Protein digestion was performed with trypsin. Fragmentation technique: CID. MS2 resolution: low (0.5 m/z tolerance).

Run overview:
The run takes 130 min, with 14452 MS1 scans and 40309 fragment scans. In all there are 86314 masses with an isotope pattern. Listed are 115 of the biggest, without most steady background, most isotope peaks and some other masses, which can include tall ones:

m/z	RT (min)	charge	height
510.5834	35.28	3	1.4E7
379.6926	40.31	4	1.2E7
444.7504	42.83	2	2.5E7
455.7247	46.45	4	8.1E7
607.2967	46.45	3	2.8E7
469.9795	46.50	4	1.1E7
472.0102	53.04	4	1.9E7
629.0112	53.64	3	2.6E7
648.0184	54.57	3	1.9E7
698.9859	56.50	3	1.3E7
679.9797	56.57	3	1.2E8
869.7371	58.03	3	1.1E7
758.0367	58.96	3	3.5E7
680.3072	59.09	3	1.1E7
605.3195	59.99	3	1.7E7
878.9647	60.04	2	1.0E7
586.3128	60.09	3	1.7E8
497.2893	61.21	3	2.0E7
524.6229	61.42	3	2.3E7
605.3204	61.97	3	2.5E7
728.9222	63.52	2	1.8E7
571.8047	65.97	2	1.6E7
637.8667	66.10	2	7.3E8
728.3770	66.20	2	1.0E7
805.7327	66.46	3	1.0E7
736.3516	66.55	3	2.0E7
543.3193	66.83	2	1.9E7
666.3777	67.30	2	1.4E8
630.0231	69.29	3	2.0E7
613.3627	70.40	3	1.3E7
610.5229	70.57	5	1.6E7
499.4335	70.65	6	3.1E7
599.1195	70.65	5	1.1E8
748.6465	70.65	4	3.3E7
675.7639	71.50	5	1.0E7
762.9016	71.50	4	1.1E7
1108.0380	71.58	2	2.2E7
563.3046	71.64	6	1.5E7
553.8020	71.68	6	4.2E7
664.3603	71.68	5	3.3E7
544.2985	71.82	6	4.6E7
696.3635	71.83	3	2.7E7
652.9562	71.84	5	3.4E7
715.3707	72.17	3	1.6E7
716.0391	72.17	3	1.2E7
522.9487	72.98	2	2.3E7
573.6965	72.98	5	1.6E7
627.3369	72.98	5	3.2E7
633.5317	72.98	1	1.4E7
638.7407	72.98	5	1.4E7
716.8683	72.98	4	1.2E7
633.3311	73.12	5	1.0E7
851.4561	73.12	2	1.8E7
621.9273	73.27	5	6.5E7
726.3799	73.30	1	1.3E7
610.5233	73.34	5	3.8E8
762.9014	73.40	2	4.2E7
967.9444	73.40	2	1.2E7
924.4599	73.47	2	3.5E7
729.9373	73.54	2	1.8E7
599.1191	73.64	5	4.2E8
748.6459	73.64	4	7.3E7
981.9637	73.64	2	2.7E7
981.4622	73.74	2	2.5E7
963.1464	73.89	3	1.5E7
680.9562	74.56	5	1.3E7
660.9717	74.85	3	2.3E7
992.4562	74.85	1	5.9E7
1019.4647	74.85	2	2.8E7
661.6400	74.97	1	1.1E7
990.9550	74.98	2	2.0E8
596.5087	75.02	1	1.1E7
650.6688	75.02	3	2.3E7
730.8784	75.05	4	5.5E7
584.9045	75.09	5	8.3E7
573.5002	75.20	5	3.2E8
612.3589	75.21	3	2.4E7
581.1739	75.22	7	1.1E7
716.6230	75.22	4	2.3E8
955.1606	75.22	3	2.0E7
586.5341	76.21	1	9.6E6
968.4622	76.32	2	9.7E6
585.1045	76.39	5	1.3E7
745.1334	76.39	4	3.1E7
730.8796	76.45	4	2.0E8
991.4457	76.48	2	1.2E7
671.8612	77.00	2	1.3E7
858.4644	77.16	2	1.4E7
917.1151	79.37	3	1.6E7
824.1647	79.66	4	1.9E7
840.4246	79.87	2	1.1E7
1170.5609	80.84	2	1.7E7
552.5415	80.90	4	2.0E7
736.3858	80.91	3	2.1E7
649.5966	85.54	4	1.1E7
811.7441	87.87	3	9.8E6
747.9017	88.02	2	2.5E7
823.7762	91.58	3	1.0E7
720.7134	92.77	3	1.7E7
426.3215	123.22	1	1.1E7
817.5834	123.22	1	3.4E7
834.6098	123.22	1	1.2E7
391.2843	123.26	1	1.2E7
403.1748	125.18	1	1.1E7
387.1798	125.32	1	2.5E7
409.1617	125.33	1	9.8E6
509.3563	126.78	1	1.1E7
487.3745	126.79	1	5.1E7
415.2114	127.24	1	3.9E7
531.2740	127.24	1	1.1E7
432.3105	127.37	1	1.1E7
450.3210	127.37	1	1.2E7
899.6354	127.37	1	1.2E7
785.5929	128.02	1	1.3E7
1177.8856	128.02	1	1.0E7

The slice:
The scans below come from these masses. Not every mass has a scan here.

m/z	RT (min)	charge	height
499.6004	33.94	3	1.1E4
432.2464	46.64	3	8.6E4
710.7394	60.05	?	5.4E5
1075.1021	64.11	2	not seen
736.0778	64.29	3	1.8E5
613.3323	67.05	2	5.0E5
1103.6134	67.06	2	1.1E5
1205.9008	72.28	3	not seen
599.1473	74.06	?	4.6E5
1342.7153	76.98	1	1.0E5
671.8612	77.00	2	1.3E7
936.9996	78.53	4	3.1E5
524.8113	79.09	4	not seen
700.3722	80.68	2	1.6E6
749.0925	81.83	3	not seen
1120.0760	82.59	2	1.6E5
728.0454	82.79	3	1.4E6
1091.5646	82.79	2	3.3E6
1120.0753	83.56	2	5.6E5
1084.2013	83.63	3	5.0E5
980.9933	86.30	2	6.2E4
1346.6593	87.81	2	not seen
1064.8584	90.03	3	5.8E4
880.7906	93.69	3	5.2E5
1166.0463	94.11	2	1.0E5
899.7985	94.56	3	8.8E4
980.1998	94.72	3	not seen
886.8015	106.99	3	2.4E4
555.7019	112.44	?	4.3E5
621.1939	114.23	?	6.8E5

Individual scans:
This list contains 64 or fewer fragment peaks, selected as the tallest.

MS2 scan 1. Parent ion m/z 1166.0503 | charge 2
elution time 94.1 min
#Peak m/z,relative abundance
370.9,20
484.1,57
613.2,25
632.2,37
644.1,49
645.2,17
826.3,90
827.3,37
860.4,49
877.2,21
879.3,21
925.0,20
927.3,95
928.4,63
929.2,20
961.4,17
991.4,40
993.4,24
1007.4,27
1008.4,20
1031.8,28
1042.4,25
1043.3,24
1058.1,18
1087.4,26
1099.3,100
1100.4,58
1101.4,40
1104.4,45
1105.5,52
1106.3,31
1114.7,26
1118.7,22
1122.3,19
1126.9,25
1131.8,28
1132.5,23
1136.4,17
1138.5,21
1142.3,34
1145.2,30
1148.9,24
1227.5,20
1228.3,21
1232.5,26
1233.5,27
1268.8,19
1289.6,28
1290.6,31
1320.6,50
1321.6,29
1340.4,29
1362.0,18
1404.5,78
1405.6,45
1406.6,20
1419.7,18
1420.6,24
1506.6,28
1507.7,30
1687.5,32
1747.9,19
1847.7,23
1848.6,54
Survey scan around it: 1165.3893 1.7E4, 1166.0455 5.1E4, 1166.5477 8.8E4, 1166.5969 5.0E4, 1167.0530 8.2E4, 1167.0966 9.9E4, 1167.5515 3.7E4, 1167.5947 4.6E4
Best match: [Carbamidomethyl]-ASLSFWELLQGDPWC[Carbamidomethyl]PDPR - very weak, 35%
Peak assignments: {"y4": 484.1, "y5": 644.1, "y5 isotope": 645.2, "y7": 927.3, "y7 isotope": 928.4, "b8": 991.4, "y8": 1042.4, "y9": 1099.3, "y9 isotope": 1100.4, "b9": 1104.4, "y10": 1227.5, "b10": 1232.5, "b11": 1289.6, "y11": 1340.4, "b12": 1404.5, "b12 isotope": 1405.6, "b15": 1847.7}

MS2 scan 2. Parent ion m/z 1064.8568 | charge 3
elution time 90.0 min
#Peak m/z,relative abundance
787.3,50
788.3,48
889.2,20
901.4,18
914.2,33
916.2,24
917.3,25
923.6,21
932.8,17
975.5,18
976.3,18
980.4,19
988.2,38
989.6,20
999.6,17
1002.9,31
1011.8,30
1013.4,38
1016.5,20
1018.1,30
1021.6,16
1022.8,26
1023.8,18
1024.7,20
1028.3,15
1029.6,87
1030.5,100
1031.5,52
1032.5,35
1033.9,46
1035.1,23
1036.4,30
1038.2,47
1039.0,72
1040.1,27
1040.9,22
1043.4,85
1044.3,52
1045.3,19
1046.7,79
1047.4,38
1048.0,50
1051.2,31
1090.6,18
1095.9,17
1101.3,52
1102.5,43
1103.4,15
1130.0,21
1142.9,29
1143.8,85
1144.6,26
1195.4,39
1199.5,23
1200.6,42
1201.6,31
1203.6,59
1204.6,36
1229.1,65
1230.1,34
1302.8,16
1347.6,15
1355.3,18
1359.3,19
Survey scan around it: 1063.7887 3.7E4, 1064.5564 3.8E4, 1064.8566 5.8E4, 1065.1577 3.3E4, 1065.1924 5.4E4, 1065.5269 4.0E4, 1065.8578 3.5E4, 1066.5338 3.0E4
Best match: DWAGGFLDLREDLQGATFVGQEPLTSDVR - strong, 90%
Peak assignments: {"y7": 787.3, "y8": 916.2, "b17(2+)": 923.6, "b9": 975.5, "b19(2+)": 1046.7, "y10": 1101.3, "b21-H2O(2+)": 1130.0, "y11": 1200.6, "y11 isotope": 1201.6, "b22(2+)": 1203.6, "y12": 1347.6, "b25(2+)": 1359.3}

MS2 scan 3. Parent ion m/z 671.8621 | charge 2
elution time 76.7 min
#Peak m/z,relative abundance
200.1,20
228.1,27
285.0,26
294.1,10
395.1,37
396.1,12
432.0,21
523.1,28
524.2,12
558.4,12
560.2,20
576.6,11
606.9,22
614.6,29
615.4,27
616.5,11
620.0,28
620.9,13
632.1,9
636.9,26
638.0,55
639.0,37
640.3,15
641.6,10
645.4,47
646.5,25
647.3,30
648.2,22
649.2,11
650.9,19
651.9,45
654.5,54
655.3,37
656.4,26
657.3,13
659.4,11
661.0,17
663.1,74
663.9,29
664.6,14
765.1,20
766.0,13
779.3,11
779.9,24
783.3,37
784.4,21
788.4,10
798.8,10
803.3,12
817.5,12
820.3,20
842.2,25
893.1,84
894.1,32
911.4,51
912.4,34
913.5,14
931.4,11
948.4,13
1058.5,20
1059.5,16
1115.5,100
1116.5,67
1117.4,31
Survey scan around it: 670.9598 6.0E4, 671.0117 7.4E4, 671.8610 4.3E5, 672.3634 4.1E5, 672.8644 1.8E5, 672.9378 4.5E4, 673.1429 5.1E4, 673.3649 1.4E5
Best match: NLGFQIFQTFK - very strong, 99%
Peak assignments: {"a2": 200.1, "b2": 228.1, "b3": 285.0, "y2": 294.1, "y3": 395.1, "y3 isotope": 396.1, "b4": 432.0, "y4": 523.1, "y4 isotope": 524.2, "y9(2+)": 558.4, "b5": 560.2, "parent-H2O(2+)": 663.1, "y6": 783.3, "y6 isotope": 784.4, "b7-NH3": 803.3, "b7": 820.3, "y7": 911.4, "y7 isotope": 912.4, "b8-NH3": 931.4, "b8": 948.4, "y8": 1058.5, "y8 isotope": 1059.5, "y9": 1115.5, "y9 isotope": 1116.5}

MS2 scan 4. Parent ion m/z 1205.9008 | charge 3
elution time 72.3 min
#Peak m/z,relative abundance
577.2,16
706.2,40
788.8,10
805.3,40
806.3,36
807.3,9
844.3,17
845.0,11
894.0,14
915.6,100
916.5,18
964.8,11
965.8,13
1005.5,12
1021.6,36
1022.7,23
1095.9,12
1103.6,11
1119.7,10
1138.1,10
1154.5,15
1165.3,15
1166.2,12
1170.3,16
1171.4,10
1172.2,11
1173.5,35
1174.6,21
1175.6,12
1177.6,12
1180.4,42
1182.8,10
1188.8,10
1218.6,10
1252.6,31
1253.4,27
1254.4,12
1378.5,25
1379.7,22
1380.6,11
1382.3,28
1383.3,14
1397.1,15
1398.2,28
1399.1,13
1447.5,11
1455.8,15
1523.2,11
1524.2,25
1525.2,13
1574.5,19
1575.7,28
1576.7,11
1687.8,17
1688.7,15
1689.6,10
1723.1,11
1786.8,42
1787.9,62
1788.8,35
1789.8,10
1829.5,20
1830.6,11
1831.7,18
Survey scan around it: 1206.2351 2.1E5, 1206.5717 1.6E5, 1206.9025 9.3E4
Best match: [Gln->pyro-Glu]-QAFLQGPKPGQQDPVLVSC[Carbamidomethyl]DGSASC[Carbamidomethyl]TVVEC[Carbamidomethyl]ELR - strong, 90%
Peak assignments: {"y4": 577.2, "y5": 706.2, "y6": 805.3, "b16(2+)": 844.3, "b17(2+)": 894.0, "y16(2+)": 915.6, "y17(2+)": 964.8, "y8": 1005.5, "y18(2+)": 1021.6, "b21(2+)": 1103.6, "y20(2+)": 1119.7, "b22-H2O(2+)": 1138.1, "y9": 1165.3, "y9 isotope": 1166.2, "b23-H2O(2+)": 1173.5, "b23(2+)": 1182.8, "y10": 1252.6, "y10 isotope": 1253.4, "b13": 1378.5, "b13 isotope": 1379.7, "y25(2+)": 1382.3, "b27-H2O(2+)": 1397.1, "b28(2+)": 1455.8, "y28(2+)": 1523.2, "b15": 1574.5, "b16": 1687.8, "b16 isotope": 1688.7, "b17": 1786.8, "y16": 1829.5, "y16 isotope": 1830.6}

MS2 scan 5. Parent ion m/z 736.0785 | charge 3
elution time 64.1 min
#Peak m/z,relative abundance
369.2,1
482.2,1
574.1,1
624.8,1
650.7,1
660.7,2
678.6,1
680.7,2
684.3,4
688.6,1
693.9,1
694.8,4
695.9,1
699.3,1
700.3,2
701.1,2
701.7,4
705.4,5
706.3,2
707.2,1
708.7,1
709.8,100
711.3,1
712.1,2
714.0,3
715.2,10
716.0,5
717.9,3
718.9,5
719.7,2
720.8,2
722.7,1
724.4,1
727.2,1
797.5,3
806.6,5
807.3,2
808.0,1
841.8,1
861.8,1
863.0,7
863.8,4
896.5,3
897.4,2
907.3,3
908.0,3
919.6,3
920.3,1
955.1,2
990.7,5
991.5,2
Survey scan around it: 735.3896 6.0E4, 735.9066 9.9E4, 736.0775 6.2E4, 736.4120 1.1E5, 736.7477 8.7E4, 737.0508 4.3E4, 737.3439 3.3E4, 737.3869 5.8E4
Best match: unassigned

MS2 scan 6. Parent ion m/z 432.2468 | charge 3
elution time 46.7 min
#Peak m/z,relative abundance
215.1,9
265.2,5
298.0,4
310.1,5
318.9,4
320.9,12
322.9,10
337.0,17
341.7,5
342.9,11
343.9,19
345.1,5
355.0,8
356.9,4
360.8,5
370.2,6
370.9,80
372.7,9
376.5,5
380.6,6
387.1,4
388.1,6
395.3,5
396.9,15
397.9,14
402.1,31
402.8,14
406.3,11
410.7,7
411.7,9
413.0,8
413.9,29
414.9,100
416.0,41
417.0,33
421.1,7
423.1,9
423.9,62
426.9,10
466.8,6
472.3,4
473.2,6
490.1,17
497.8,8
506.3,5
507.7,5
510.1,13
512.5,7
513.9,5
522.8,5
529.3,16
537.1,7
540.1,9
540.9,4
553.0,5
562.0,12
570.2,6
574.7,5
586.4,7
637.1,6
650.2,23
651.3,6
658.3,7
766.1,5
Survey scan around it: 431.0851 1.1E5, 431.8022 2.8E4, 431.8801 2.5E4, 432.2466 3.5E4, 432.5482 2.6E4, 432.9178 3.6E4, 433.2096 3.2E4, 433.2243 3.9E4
Best match: RGEFFELIRK - very strong, 99%
Peak assignments: {"b3": 342.9, "b4": 490.1, "y4": 529.3, "b9(2+)": 574.7, "b5": 637.1, "y5": 658.3, "b6": 766.1}

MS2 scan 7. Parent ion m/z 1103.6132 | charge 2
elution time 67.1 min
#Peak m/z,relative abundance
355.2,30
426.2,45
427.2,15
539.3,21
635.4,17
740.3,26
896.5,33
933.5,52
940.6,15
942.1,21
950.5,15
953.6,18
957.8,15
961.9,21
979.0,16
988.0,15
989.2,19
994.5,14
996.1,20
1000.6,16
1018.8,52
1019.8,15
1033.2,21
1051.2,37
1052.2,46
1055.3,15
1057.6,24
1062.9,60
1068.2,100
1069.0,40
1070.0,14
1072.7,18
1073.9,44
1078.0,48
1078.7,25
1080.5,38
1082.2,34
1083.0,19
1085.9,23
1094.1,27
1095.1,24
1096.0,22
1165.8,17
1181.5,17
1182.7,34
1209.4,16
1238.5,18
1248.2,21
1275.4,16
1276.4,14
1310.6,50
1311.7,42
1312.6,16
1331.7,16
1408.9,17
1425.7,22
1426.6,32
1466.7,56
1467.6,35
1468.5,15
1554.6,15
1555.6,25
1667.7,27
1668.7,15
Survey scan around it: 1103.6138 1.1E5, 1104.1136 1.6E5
Best match: [Carbamidomethyl]-LLAALLEDEGGNGRPLLQAAK - strong, 90%
Peak assignments: {"b3": 355.2, "b4": 426.2, "b4 isotope": 427.2, "b5": 539.3, "y7": 740.3, "y8 or b8": 896.5, "y9": 953.6, "y19(2+)": 961.9, "y20(2+)": 1018.8, "y12": 1181.5, "y13 or b13": 1310.6, "y14": 1425.7, "b14": 1466.7, "b14 isotope": 1467.6, "y15": 1554.6, "y16": 1667.7, "y16 isotope": 1668.7}

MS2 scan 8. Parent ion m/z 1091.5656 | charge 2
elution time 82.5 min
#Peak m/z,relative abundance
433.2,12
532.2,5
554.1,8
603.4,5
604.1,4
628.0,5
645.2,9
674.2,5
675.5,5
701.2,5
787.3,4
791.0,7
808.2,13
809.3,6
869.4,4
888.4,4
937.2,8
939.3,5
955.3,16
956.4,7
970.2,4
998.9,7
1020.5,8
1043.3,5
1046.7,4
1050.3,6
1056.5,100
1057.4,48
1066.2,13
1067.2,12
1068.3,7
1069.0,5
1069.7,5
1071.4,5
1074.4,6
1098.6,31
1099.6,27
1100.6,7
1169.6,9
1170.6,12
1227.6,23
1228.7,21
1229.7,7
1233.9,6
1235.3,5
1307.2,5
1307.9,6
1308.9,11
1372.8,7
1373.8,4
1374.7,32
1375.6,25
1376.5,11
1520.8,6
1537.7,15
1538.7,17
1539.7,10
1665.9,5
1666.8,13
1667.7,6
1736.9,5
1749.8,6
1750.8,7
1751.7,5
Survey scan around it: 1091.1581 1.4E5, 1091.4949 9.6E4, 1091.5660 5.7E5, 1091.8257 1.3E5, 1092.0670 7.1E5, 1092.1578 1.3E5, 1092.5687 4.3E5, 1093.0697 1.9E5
Best match: VSQMAQYFEPLTLAAVGAASK - very strong, 99%
Peak assignments: {"y5": 433.2, "y6": 532.2, "y7": 603.4, "b6": 645.2, "y8": 674.2, "y9": 787.3, "b7": 808.2, "b7 isotope": 809.3, "y10": 888.4, "b8-H2O": 937.2, "b8": 955.3, "b8 isotope": 956.4, "a9": 1056.5, "y12": 1098.6, "y12 isotope": 1099.6, "y13": 1227.6, "y13 isotope": 1228.7, "y14": 1374.7, "y14 isotope": 1375.6, "y15-NH3": 1520.8, "y15": 1537.7, "y15 isotope": 1538.7, "y16": 1665.9, "y17": 1736.9, "b16": 1749.8, "b16 isotope": 1750.8}

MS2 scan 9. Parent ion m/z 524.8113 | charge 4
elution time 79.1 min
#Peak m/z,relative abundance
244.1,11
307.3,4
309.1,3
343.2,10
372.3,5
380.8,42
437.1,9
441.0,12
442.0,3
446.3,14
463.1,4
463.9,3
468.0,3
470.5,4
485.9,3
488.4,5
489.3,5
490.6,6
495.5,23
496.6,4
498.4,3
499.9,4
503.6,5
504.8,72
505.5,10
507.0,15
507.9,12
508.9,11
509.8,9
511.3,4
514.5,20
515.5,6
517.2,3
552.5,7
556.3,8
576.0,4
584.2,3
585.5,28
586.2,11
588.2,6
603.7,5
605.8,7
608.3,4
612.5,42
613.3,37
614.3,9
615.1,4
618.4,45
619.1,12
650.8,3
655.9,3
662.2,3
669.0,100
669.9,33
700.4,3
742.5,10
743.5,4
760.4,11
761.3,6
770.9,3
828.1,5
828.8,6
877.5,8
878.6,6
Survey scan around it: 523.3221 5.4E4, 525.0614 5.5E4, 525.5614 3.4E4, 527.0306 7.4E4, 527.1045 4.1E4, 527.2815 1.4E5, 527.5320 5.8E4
Best match: IGDKDVGRIVIGLFGNVVPK - very strong, 99%
Peak assignments: {"y2": 244.1, "y3": 343.2, "y7(2+)": 380.8, "y8(2+)": 437.1, "b13(3+)": 446.3, "b14(3+)": 495.5, "b15(3+)": 514.5, "y5": 556.3, "b17(3+)": 585.5, "b12(2+)": 612.5, "b18(3+)": 618.4, "b13(2+)": 669.0, "b14(2+)": 742.5, "y7": 760.4, "y7 isotope": 761.3, "b15(2+)": 770.9, "b16(2+)": 828.1, "b17(2+)": 877.5}

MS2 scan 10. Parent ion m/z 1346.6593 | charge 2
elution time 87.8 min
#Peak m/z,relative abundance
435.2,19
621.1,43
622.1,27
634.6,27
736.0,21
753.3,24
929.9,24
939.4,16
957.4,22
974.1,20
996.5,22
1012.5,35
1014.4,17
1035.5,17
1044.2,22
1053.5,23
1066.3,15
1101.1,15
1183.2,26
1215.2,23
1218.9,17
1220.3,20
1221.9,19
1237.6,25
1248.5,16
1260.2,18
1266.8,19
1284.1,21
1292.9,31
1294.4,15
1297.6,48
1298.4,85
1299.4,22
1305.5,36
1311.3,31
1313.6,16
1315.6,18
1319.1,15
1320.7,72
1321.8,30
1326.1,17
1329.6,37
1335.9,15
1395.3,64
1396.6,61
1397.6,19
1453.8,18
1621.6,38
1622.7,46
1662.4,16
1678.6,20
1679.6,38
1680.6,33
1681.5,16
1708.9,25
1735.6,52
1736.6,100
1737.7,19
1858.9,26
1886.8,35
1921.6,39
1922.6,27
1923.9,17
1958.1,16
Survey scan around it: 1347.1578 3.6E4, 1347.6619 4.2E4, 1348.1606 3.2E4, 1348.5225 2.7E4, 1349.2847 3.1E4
Best match: TGVSALELWGGPEPGTQLYDWPYR - strong, 90%
Peak assignments: {"y3": 435.2, "y4": 621.1, "y5": 736.0, "b8-H2O": 753.3, "b9-H2O": 939.4, "b9": 957.4, "b10-H2O": 996.5, "y7": 1012.5, "b10": 1014.4, "b11-H2O": 1053.5, "b13": 1297.6, "y10": 1298.4, "y10 isotope": 1299.4, "y11": 1395.3, "y13": 1621.6, "y13 isotope": 1622.7, "y14": 1678.6, "y15": 1735.6, "y16": 1921.6, "y16 isotope": 1922.6}

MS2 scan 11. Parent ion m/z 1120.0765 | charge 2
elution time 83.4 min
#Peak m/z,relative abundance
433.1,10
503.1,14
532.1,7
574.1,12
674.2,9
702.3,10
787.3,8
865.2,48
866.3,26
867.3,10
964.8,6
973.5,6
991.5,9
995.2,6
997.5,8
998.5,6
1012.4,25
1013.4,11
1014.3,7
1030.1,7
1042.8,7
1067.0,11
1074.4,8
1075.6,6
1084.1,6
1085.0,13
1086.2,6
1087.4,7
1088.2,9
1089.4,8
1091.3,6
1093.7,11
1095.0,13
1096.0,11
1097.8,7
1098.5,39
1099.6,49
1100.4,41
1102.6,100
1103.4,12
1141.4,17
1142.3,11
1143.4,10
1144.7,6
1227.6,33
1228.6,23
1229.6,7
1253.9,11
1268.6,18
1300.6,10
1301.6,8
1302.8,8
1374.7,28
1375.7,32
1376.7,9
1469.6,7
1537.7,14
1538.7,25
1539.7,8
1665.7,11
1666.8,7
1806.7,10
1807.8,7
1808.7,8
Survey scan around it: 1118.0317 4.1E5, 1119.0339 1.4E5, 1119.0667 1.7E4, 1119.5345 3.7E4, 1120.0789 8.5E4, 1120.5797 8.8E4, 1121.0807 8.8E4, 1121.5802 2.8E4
Against scan 8, this peptide measures about 57.02 Da heavier. Shared peaks include that scan's y6, y8, y9, y12, y13, y14, y15 and y16. Moved by the same mass: that scan's b6 to 702.3, b7 to 865.2, b8 to 1012.4, b16 to 1806.7.
Best match: [Carbamidomethyl]-VSQMAQYFEPLTLAAVGAASK - moderate, 75%
Peak assignments: {"y5": 433.1, "b4": 503.1, "y6": 532.1, "b5": 574.1, "y8": 674.2, "b6": 702.3, "y9": 787.3, "b7": 865.2, "b7 isotope": 866.3, "b8": 1012.4, "b8 isotope": 1013.4, "y12": 1098.5, "b9": 1141.4, "b9 isotope": 1142.3, "y13": 1227.6, "y13 isotope": 1228.6, "y14": 1374.7, "y15": 1537.7, "y16": 1665.7, "y16 isotope": 1666.8, "b16": 1806.7, "b16 isotope": 1807.8}

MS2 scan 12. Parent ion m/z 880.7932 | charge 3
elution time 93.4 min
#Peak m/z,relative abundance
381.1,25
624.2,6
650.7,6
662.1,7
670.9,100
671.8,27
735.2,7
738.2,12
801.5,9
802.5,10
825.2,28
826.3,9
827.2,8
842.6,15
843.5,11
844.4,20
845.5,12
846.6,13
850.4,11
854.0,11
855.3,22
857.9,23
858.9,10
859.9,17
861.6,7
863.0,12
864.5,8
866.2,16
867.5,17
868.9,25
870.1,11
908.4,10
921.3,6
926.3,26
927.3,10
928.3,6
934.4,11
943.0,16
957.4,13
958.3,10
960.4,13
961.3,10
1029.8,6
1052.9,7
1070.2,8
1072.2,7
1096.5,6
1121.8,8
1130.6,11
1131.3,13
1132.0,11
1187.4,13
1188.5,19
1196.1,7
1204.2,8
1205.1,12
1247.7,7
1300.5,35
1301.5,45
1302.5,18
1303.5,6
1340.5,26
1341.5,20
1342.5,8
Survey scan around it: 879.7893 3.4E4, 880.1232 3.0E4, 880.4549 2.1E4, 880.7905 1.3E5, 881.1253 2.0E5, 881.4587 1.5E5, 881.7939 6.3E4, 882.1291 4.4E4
Best match: QFLLAAEAIDDIPFGITSNSGVFSK - very strong, 99%
Peak assignments: {"y3": 381.1, "y6": 624.2, "b12(2+)": 650.7, "y13(2+)": 670.9, "y7": 738.2, "b15(2+)": 801.5, "y8": 825.2, "y16(2+)": 842.6, "b8": 844.4, "b8 isotope": 845.5, "b16(2+)": 857.9, "b17(2+) or y9-H2O": 908.4, "y9": 926.3, "y9 isotope": 927.3, "y18(2+)": 934.4, "b18-H2O(2+)": 943.0, "b9": 957.4, "b9 isotope": 958.3, "b20(2+)": 1052.9, "y21(2+)": 1070.2, "y11": 1096.5, "b22(2+)": 1130.6, "b11": 1187.4, "b23(2+)": 1204.2, "b12": 1300.5, "y13": 1340.5, "y13 isotope": 1341.5}

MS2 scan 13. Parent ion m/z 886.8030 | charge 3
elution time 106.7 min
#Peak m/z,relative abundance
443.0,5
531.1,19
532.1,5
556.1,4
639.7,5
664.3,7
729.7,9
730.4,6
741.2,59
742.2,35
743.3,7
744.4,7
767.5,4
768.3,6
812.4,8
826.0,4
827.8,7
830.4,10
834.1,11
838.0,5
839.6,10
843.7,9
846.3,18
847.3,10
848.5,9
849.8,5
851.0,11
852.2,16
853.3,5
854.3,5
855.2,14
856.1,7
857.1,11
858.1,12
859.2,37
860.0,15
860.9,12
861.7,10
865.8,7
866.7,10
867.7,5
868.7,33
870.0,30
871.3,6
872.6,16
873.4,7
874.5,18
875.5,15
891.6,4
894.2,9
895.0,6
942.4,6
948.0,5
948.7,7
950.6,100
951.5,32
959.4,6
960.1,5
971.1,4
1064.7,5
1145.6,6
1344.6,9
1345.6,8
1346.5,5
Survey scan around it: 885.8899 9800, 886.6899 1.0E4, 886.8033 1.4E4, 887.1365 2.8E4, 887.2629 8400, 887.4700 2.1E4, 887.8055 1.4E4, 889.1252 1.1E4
Best match: [Carbamidomethyl]-AAAQTLERFVSILMESIPLPDRGS - very weak, 25%; else AAAQTLE[Carbamidomethyl]RFVSILMESIPLPDRGS - very weak, 5%
Too few site-determining ions to place the modification firmly.
Peak assignments (first sequence): {"y5": 531.1, "y5 isotope": 532.1, "b13(2+)": 729.7, "y7": 741.2, "b15(2+)": 859.2, "b19(2+)": 1064.7, "b12": 1344.6, "b12 isotope": 1345.6}

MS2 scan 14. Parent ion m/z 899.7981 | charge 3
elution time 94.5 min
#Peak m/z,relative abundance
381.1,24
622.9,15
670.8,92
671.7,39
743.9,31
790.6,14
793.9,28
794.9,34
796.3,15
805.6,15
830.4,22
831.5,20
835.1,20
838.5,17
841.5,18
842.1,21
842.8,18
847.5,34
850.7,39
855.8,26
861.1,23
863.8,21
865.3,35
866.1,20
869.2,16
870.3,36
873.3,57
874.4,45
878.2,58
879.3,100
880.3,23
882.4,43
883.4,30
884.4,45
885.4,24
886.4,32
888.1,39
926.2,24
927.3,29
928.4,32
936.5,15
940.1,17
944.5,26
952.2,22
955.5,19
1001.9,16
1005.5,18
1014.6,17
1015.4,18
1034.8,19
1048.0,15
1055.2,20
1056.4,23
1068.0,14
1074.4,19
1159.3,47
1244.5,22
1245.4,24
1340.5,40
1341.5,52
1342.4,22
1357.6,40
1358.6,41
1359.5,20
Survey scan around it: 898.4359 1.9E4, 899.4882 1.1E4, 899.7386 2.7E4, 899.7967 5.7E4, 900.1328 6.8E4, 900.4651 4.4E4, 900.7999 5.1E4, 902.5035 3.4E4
Best match: [Carbamidomethyl]-QFLLAAEAIDDIPFGITSNSGVFSK - very weak, 35%
Peak assignments: {"y3": 381.1, "y13(2+)": 670.8, "b7": 830.4, "y16(2+)": 842.8, "b16(2+)": 886.4, "b9": 1014.6, "y20(2+)": 1034.8, "b22(2+)": 1159.3, "b11": 1244.5, "y13": 1340.5, "b12": 1357.6, "b12 isotope": 1358.6}

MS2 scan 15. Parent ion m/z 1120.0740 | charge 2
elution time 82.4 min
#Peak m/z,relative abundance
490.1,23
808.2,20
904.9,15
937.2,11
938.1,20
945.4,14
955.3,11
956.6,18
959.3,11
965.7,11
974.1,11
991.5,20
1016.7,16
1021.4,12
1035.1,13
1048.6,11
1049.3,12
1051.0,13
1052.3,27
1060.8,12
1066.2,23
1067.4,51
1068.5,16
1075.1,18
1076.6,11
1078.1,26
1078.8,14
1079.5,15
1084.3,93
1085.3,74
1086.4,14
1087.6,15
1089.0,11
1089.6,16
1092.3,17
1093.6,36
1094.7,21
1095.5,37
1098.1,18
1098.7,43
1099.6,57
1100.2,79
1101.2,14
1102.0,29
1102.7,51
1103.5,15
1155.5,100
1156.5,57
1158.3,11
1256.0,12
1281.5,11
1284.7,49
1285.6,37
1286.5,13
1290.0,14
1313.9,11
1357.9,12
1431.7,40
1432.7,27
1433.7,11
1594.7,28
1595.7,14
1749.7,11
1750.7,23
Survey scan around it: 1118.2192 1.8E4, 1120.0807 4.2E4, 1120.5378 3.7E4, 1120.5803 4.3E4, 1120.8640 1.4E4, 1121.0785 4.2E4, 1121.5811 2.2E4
Best match: unidentified

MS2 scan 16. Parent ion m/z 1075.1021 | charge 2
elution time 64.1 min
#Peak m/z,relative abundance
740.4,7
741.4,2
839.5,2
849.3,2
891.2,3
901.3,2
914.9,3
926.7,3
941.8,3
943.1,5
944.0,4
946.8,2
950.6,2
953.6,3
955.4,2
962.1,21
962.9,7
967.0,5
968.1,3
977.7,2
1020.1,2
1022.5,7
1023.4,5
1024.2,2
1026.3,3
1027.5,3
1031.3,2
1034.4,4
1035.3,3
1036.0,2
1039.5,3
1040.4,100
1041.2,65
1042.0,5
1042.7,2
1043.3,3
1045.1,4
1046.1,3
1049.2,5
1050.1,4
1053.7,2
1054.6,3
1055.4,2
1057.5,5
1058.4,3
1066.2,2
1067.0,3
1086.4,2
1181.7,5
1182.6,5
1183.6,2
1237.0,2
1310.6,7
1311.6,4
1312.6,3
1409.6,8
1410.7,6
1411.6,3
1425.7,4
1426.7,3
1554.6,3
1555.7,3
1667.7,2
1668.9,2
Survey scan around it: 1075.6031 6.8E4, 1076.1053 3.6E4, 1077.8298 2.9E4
Against scan 7, this peptide measures about 57.02 Da lighter. Recurring here: scan 7's y7, y9, y12, y14, y15, y16 and y19(2+). Shifted by that mass: that scan's b14 to 1409.6.
Best match: LLAALLEDEGGNGRPLLQAAK - very strong, 99%
Peak assignments: {"y7": 740.4, "y7 isotope": 741.4, "b8": 839.5, "y9": 953.6, "y19(2+)": 962.1, "y12": 1181.7, "y12 isotope": 1182.6, "y13": 1310.6, "y13 isotope": 1311.6, "b14": 1409.6, "b14 isotope": 1410.7, "y14": 1425.7, "y14 isotope": 1426.7, "y15": 1554.6, "y15 isotope": 1555.7, "y16": 1667.7, "y16 isotope": 1668.9}

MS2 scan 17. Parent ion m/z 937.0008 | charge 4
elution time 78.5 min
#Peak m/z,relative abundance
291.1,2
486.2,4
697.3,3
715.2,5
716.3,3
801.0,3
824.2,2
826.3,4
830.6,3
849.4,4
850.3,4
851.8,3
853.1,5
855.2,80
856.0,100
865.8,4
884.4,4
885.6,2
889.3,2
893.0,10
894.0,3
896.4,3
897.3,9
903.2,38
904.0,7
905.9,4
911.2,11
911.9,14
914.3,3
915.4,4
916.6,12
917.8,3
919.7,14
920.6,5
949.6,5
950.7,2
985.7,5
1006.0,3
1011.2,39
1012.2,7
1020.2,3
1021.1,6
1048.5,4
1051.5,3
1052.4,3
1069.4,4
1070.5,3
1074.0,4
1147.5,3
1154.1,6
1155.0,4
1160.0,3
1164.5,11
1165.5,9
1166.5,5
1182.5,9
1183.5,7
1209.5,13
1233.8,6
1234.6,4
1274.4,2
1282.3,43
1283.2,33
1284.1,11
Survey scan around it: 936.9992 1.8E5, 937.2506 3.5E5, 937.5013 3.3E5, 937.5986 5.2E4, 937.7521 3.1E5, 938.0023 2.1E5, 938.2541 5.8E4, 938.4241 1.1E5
Best match: WVAGSTLPAWIPPSELAAANLSVDTTYRPHIPVSK - strong, 90%
Peak assignments: {"b7-H2O": 697.3, "b7": 715.2, "y24(3+)": 855.2, "y25(3+)": 893.0, "y8-NH3": 916.6, "y8-NH3 isotope": 917.8, "y17(2+)": 949.6, "y28(3+)": 1011.2, "b10-H2O": 1051.5, "b10": 1069.4, "b10 isotope": 1070.5, "b11-H2O": 1164.5, "b11-H2O isotope": 1165.5, "b11": 1182.5, "b11 isotope": 1183.5, "y23(2+)": 1233.8, "y24(2+)": 1282.3}

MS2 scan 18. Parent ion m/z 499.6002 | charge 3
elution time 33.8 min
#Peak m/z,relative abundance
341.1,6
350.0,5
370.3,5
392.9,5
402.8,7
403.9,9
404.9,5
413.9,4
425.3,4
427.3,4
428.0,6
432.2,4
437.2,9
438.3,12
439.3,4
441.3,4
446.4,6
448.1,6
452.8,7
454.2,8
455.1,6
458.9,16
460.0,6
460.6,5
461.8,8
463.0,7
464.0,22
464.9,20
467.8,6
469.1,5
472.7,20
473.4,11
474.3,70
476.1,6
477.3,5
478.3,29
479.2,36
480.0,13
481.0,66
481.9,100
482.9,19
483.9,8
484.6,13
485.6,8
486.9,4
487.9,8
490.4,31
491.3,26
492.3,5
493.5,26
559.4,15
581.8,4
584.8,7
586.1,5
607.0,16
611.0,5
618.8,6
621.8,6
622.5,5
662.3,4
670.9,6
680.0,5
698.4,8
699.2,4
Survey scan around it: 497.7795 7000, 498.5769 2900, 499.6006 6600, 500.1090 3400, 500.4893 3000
Best match: unknown

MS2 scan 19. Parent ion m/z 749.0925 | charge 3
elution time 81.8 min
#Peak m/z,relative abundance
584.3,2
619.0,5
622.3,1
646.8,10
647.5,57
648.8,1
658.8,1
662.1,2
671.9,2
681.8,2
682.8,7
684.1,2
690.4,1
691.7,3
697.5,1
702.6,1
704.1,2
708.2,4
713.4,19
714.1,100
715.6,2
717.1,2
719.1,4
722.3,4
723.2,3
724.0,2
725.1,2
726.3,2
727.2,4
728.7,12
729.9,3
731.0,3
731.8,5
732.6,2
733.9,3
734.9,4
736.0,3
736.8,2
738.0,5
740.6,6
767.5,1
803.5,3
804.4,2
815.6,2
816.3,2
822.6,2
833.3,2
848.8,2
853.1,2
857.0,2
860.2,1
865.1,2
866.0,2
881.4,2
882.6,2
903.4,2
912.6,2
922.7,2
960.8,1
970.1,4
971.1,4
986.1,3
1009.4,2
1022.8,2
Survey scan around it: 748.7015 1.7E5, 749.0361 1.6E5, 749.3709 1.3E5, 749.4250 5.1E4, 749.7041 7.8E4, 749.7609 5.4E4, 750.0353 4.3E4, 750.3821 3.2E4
Best match: YYLSLLQQPVQQSLLLGGPK - strong, 90%
Peak assignments: {"y12(2+)": 619.0, "y15(2+)": 803.5, "b7": 881.4, "y9": 912.6}

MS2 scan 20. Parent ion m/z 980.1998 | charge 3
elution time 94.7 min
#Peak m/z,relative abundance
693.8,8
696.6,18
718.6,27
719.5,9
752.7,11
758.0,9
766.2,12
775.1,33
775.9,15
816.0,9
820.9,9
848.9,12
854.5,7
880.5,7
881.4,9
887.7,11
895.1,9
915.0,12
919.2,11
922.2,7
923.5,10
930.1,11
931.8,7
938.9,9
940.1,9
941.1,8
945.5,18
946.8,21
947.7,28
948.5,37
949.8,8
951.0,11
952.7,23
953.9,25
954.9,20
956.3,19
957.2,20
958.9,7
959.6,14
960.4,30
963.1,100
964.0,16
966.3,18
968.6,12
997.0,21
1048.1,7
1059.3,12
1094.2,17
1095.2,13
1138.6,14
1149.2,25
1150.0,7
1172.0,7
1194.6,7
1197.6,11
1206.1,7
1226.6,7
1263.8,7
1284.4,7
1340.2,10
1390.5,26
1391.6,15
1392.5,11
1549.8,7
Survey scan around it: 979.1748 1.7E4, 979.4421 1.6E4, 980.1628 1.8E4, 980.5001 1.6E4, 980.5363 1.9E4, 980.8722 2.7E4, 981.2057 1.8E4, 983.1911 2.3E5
Best match: none found

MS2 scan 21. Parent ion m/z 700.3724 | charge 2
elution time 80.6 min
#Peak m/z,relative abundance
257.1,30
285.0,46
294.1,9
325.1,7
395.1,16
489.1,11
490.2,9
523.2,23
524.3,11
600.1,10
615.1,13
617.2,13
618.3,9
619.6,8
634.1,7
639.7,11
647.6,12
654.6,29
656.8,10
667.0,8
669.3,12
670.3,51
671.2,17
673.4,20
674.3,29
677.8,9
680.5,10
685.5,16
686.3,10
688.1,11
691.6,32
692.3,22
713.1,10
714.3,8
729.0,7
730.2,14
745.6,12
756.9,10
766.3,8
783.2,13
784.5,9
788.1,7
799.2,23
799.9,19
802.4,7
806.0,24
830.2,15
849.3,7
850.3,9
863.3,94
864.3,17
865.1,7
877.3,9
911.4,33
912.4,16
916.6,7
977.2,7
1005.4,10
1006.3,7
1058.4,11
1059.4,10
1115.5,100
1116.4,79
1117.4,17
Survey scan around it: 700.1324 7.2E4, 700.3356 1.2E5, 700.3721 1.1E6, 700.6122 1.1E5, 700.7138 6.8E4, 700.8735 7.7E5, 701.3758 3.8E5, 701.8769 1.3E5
Compared with scan 3, the neutral mass is about 57.02 Da heavier. Recurring here: that scan's y2, y3, y4, y7, y8 and y9. Shifted by that mass: scan 3's b2 to 285.0, b4 to 489.1, b5 to 617.2, b7 to 877.3, b8 to 1005.4.
Best match: [Carbamidomethyl]-NLGFQIFQTFK - strong, 85%
Peak assignments: {"a2": 257.1, "b2": 285.0, "y2": 294.1, "b3-NH3": 325.1, "y3": 395.1, "b4": 489.1, "y4": 523.2, "b5-NH3": 600.1, "b5": 617.2, "y5": 670.3, "y5 isotope": 671.2, "parent-H2O(2+)": 691.6, "b6": 730.2, "y6-NH3": 766.3, "a7": 849.3, "b7": 877.3, "y7": 911.4, "y7 isotope": 912.4, "b8": 1005.4, "b8 isotope": 1006.3, "y8": 1058.4, "y9": 1115.5, "y9 isotope": 1116.4}

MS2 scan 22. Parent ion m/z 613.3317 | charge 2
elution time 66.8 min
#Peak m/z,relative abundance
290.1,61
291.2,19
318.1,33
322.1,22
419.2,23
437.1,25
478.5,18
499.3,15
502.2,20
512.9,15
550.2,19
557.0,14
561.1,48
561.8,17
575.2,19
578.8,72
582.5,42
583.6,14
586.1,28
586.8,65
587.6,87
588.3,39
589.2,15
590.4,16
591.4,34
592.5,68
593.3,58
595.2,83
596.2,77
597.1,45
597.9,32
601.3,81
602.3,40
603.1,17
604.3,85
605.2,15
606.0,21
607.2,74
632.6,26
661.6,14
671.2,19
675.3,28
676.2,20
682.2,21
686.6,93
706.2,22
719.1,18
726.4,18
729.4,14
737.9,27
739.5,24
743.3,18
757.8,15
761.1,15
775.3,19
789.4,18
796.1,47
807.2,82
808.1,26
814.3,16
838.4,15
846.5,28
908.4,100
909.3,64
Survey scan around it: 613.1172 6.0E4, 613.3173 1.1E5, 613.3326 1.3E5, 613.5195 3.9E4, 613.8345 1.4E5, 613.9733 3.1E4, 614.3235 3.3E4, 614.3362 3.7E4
Best match: [Carbamidomethyl]-FITTVGIDFR - moderate, 70%
Peak assignments: {"a2": 290.1, "b2": 318.1, "y2": 322.1, "b3": 419.2, "y3": 437.1, "b4-H2O": 502.2, "y4": 550.2, "parent-H2O(2+)": 604.3, "y5": 607.2, "y6": 706.2, "b7": 789.4, "y7": 807.2, "y7 isotope": 808.1, "y8": 908.4, "y8 isotope": 909.3}

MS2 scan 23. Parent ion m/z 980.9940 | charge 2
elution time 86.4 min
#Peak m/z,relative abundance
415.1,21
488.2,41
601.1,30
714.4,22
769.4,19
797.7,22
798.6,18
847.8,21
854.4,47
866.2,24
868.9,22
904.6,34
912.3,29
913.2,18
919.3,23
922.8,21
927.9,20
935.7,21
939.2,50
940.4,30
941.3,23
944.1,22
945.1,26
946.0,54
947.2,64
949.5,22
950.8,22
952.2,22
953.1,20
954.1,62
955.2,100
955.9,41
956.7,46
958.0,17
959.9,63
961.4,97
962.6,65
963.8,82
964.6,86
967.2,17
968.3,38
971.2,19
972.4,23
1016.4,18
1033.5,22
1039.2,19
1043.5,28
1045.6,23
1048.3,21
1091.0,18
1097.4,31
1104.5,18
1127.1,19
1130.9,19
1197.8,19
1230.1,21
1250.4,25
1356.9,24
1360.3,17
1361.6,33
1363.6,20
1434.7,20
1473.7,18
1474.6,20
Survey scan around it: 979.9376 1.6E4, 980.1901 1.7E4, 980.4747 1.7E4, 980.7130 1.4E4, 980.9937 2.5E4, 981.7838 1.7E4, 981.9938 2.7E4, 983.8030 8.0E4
Best match: [Carbamidomethyl]-IEDLGDSMEEALILDIK - very weak, 30%
Peak assignments: {"b3": 415.1, "y4": 488.2, "y5": 601.1, "y6": 714.4, "b7-H2O": 769.4, "y9": 1043.5, "b13": 1473.7, "b13 isotope": 1474.6}

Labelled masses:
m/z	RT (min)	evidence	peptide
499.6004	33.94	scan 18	not assigned
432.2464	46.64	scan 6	RGEFFELIRK
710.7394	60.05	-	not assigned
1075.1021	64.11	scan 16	LLAALLEDEGGNGRPLLQAAK
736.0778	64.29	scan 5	not assigned
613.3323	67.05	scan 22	[Carbamidomethyl]-FITTVGIDFR (uncertain)
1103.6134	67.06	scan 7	[Carbamidomethyl]-LLAALLEDEGGNGRPLLQAAK
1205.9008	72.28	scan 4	[Gln->pyro-Glu]-QAFLQGPKPGQQDPVLVSC[Carbamidomethyl]DGSASC[Carbamidomethyl]TVVEC[Carbamidomethyl]ELR
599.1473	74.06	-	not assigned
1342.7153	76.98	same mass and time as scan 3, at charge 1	NLGFQIFQTFK
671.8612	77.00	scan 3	NLGFQIFQTFK
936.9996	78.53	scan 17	WVAGSTLPAWIPPSELAAANLSVDTTYRPHIPVSK
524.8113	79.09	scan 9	IGDKDVGRIVIGLFGNVVPK
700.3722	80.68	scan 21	[Carbamidomethyl]-NLGFQIFQTFK
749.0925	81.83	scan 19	YYLSLLQQPVQQSLLLGGPK
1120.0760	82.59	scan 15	not assigned
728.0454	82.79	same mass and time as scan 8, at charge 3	VSQMAQYFEPLTLAAVGAASK
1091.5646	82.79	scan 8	VSQMAQYFEPLTLAAVGAASK
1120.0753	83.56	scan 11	[Carbamidomethyl]-VSQMAQYFEPLTLAAVGAASK (uncertain)
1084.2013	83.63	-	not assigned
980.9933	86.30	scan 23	[Carbamidomethyl]-IEDLGDSMEEALILDIK (only a guess)
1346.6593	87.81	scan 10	TGVSALELWGGPEPGTQLYDWPYR
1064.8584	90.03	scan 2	DWAGGFLDLREDLQGATFVGQEPLTSDVR
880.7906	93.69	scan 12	QFLLAAEAIDDIPFGITSNSGVFSK
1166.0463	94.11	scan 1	[Carbamidomethyl]-ASLSFWELLQGDPWC[Carbamidomethyl]PDPR (only a guess)
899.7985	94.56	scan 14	[Carbamidomethyl]-QFLLAAEAIDDIPFGITSNSGVFSK (only a guess)
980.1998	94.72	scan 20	not assigned
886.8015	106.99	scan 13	[Carbamidomethyl]-AAAQTLERFVSILMESIPLPDRGS (only a guess)
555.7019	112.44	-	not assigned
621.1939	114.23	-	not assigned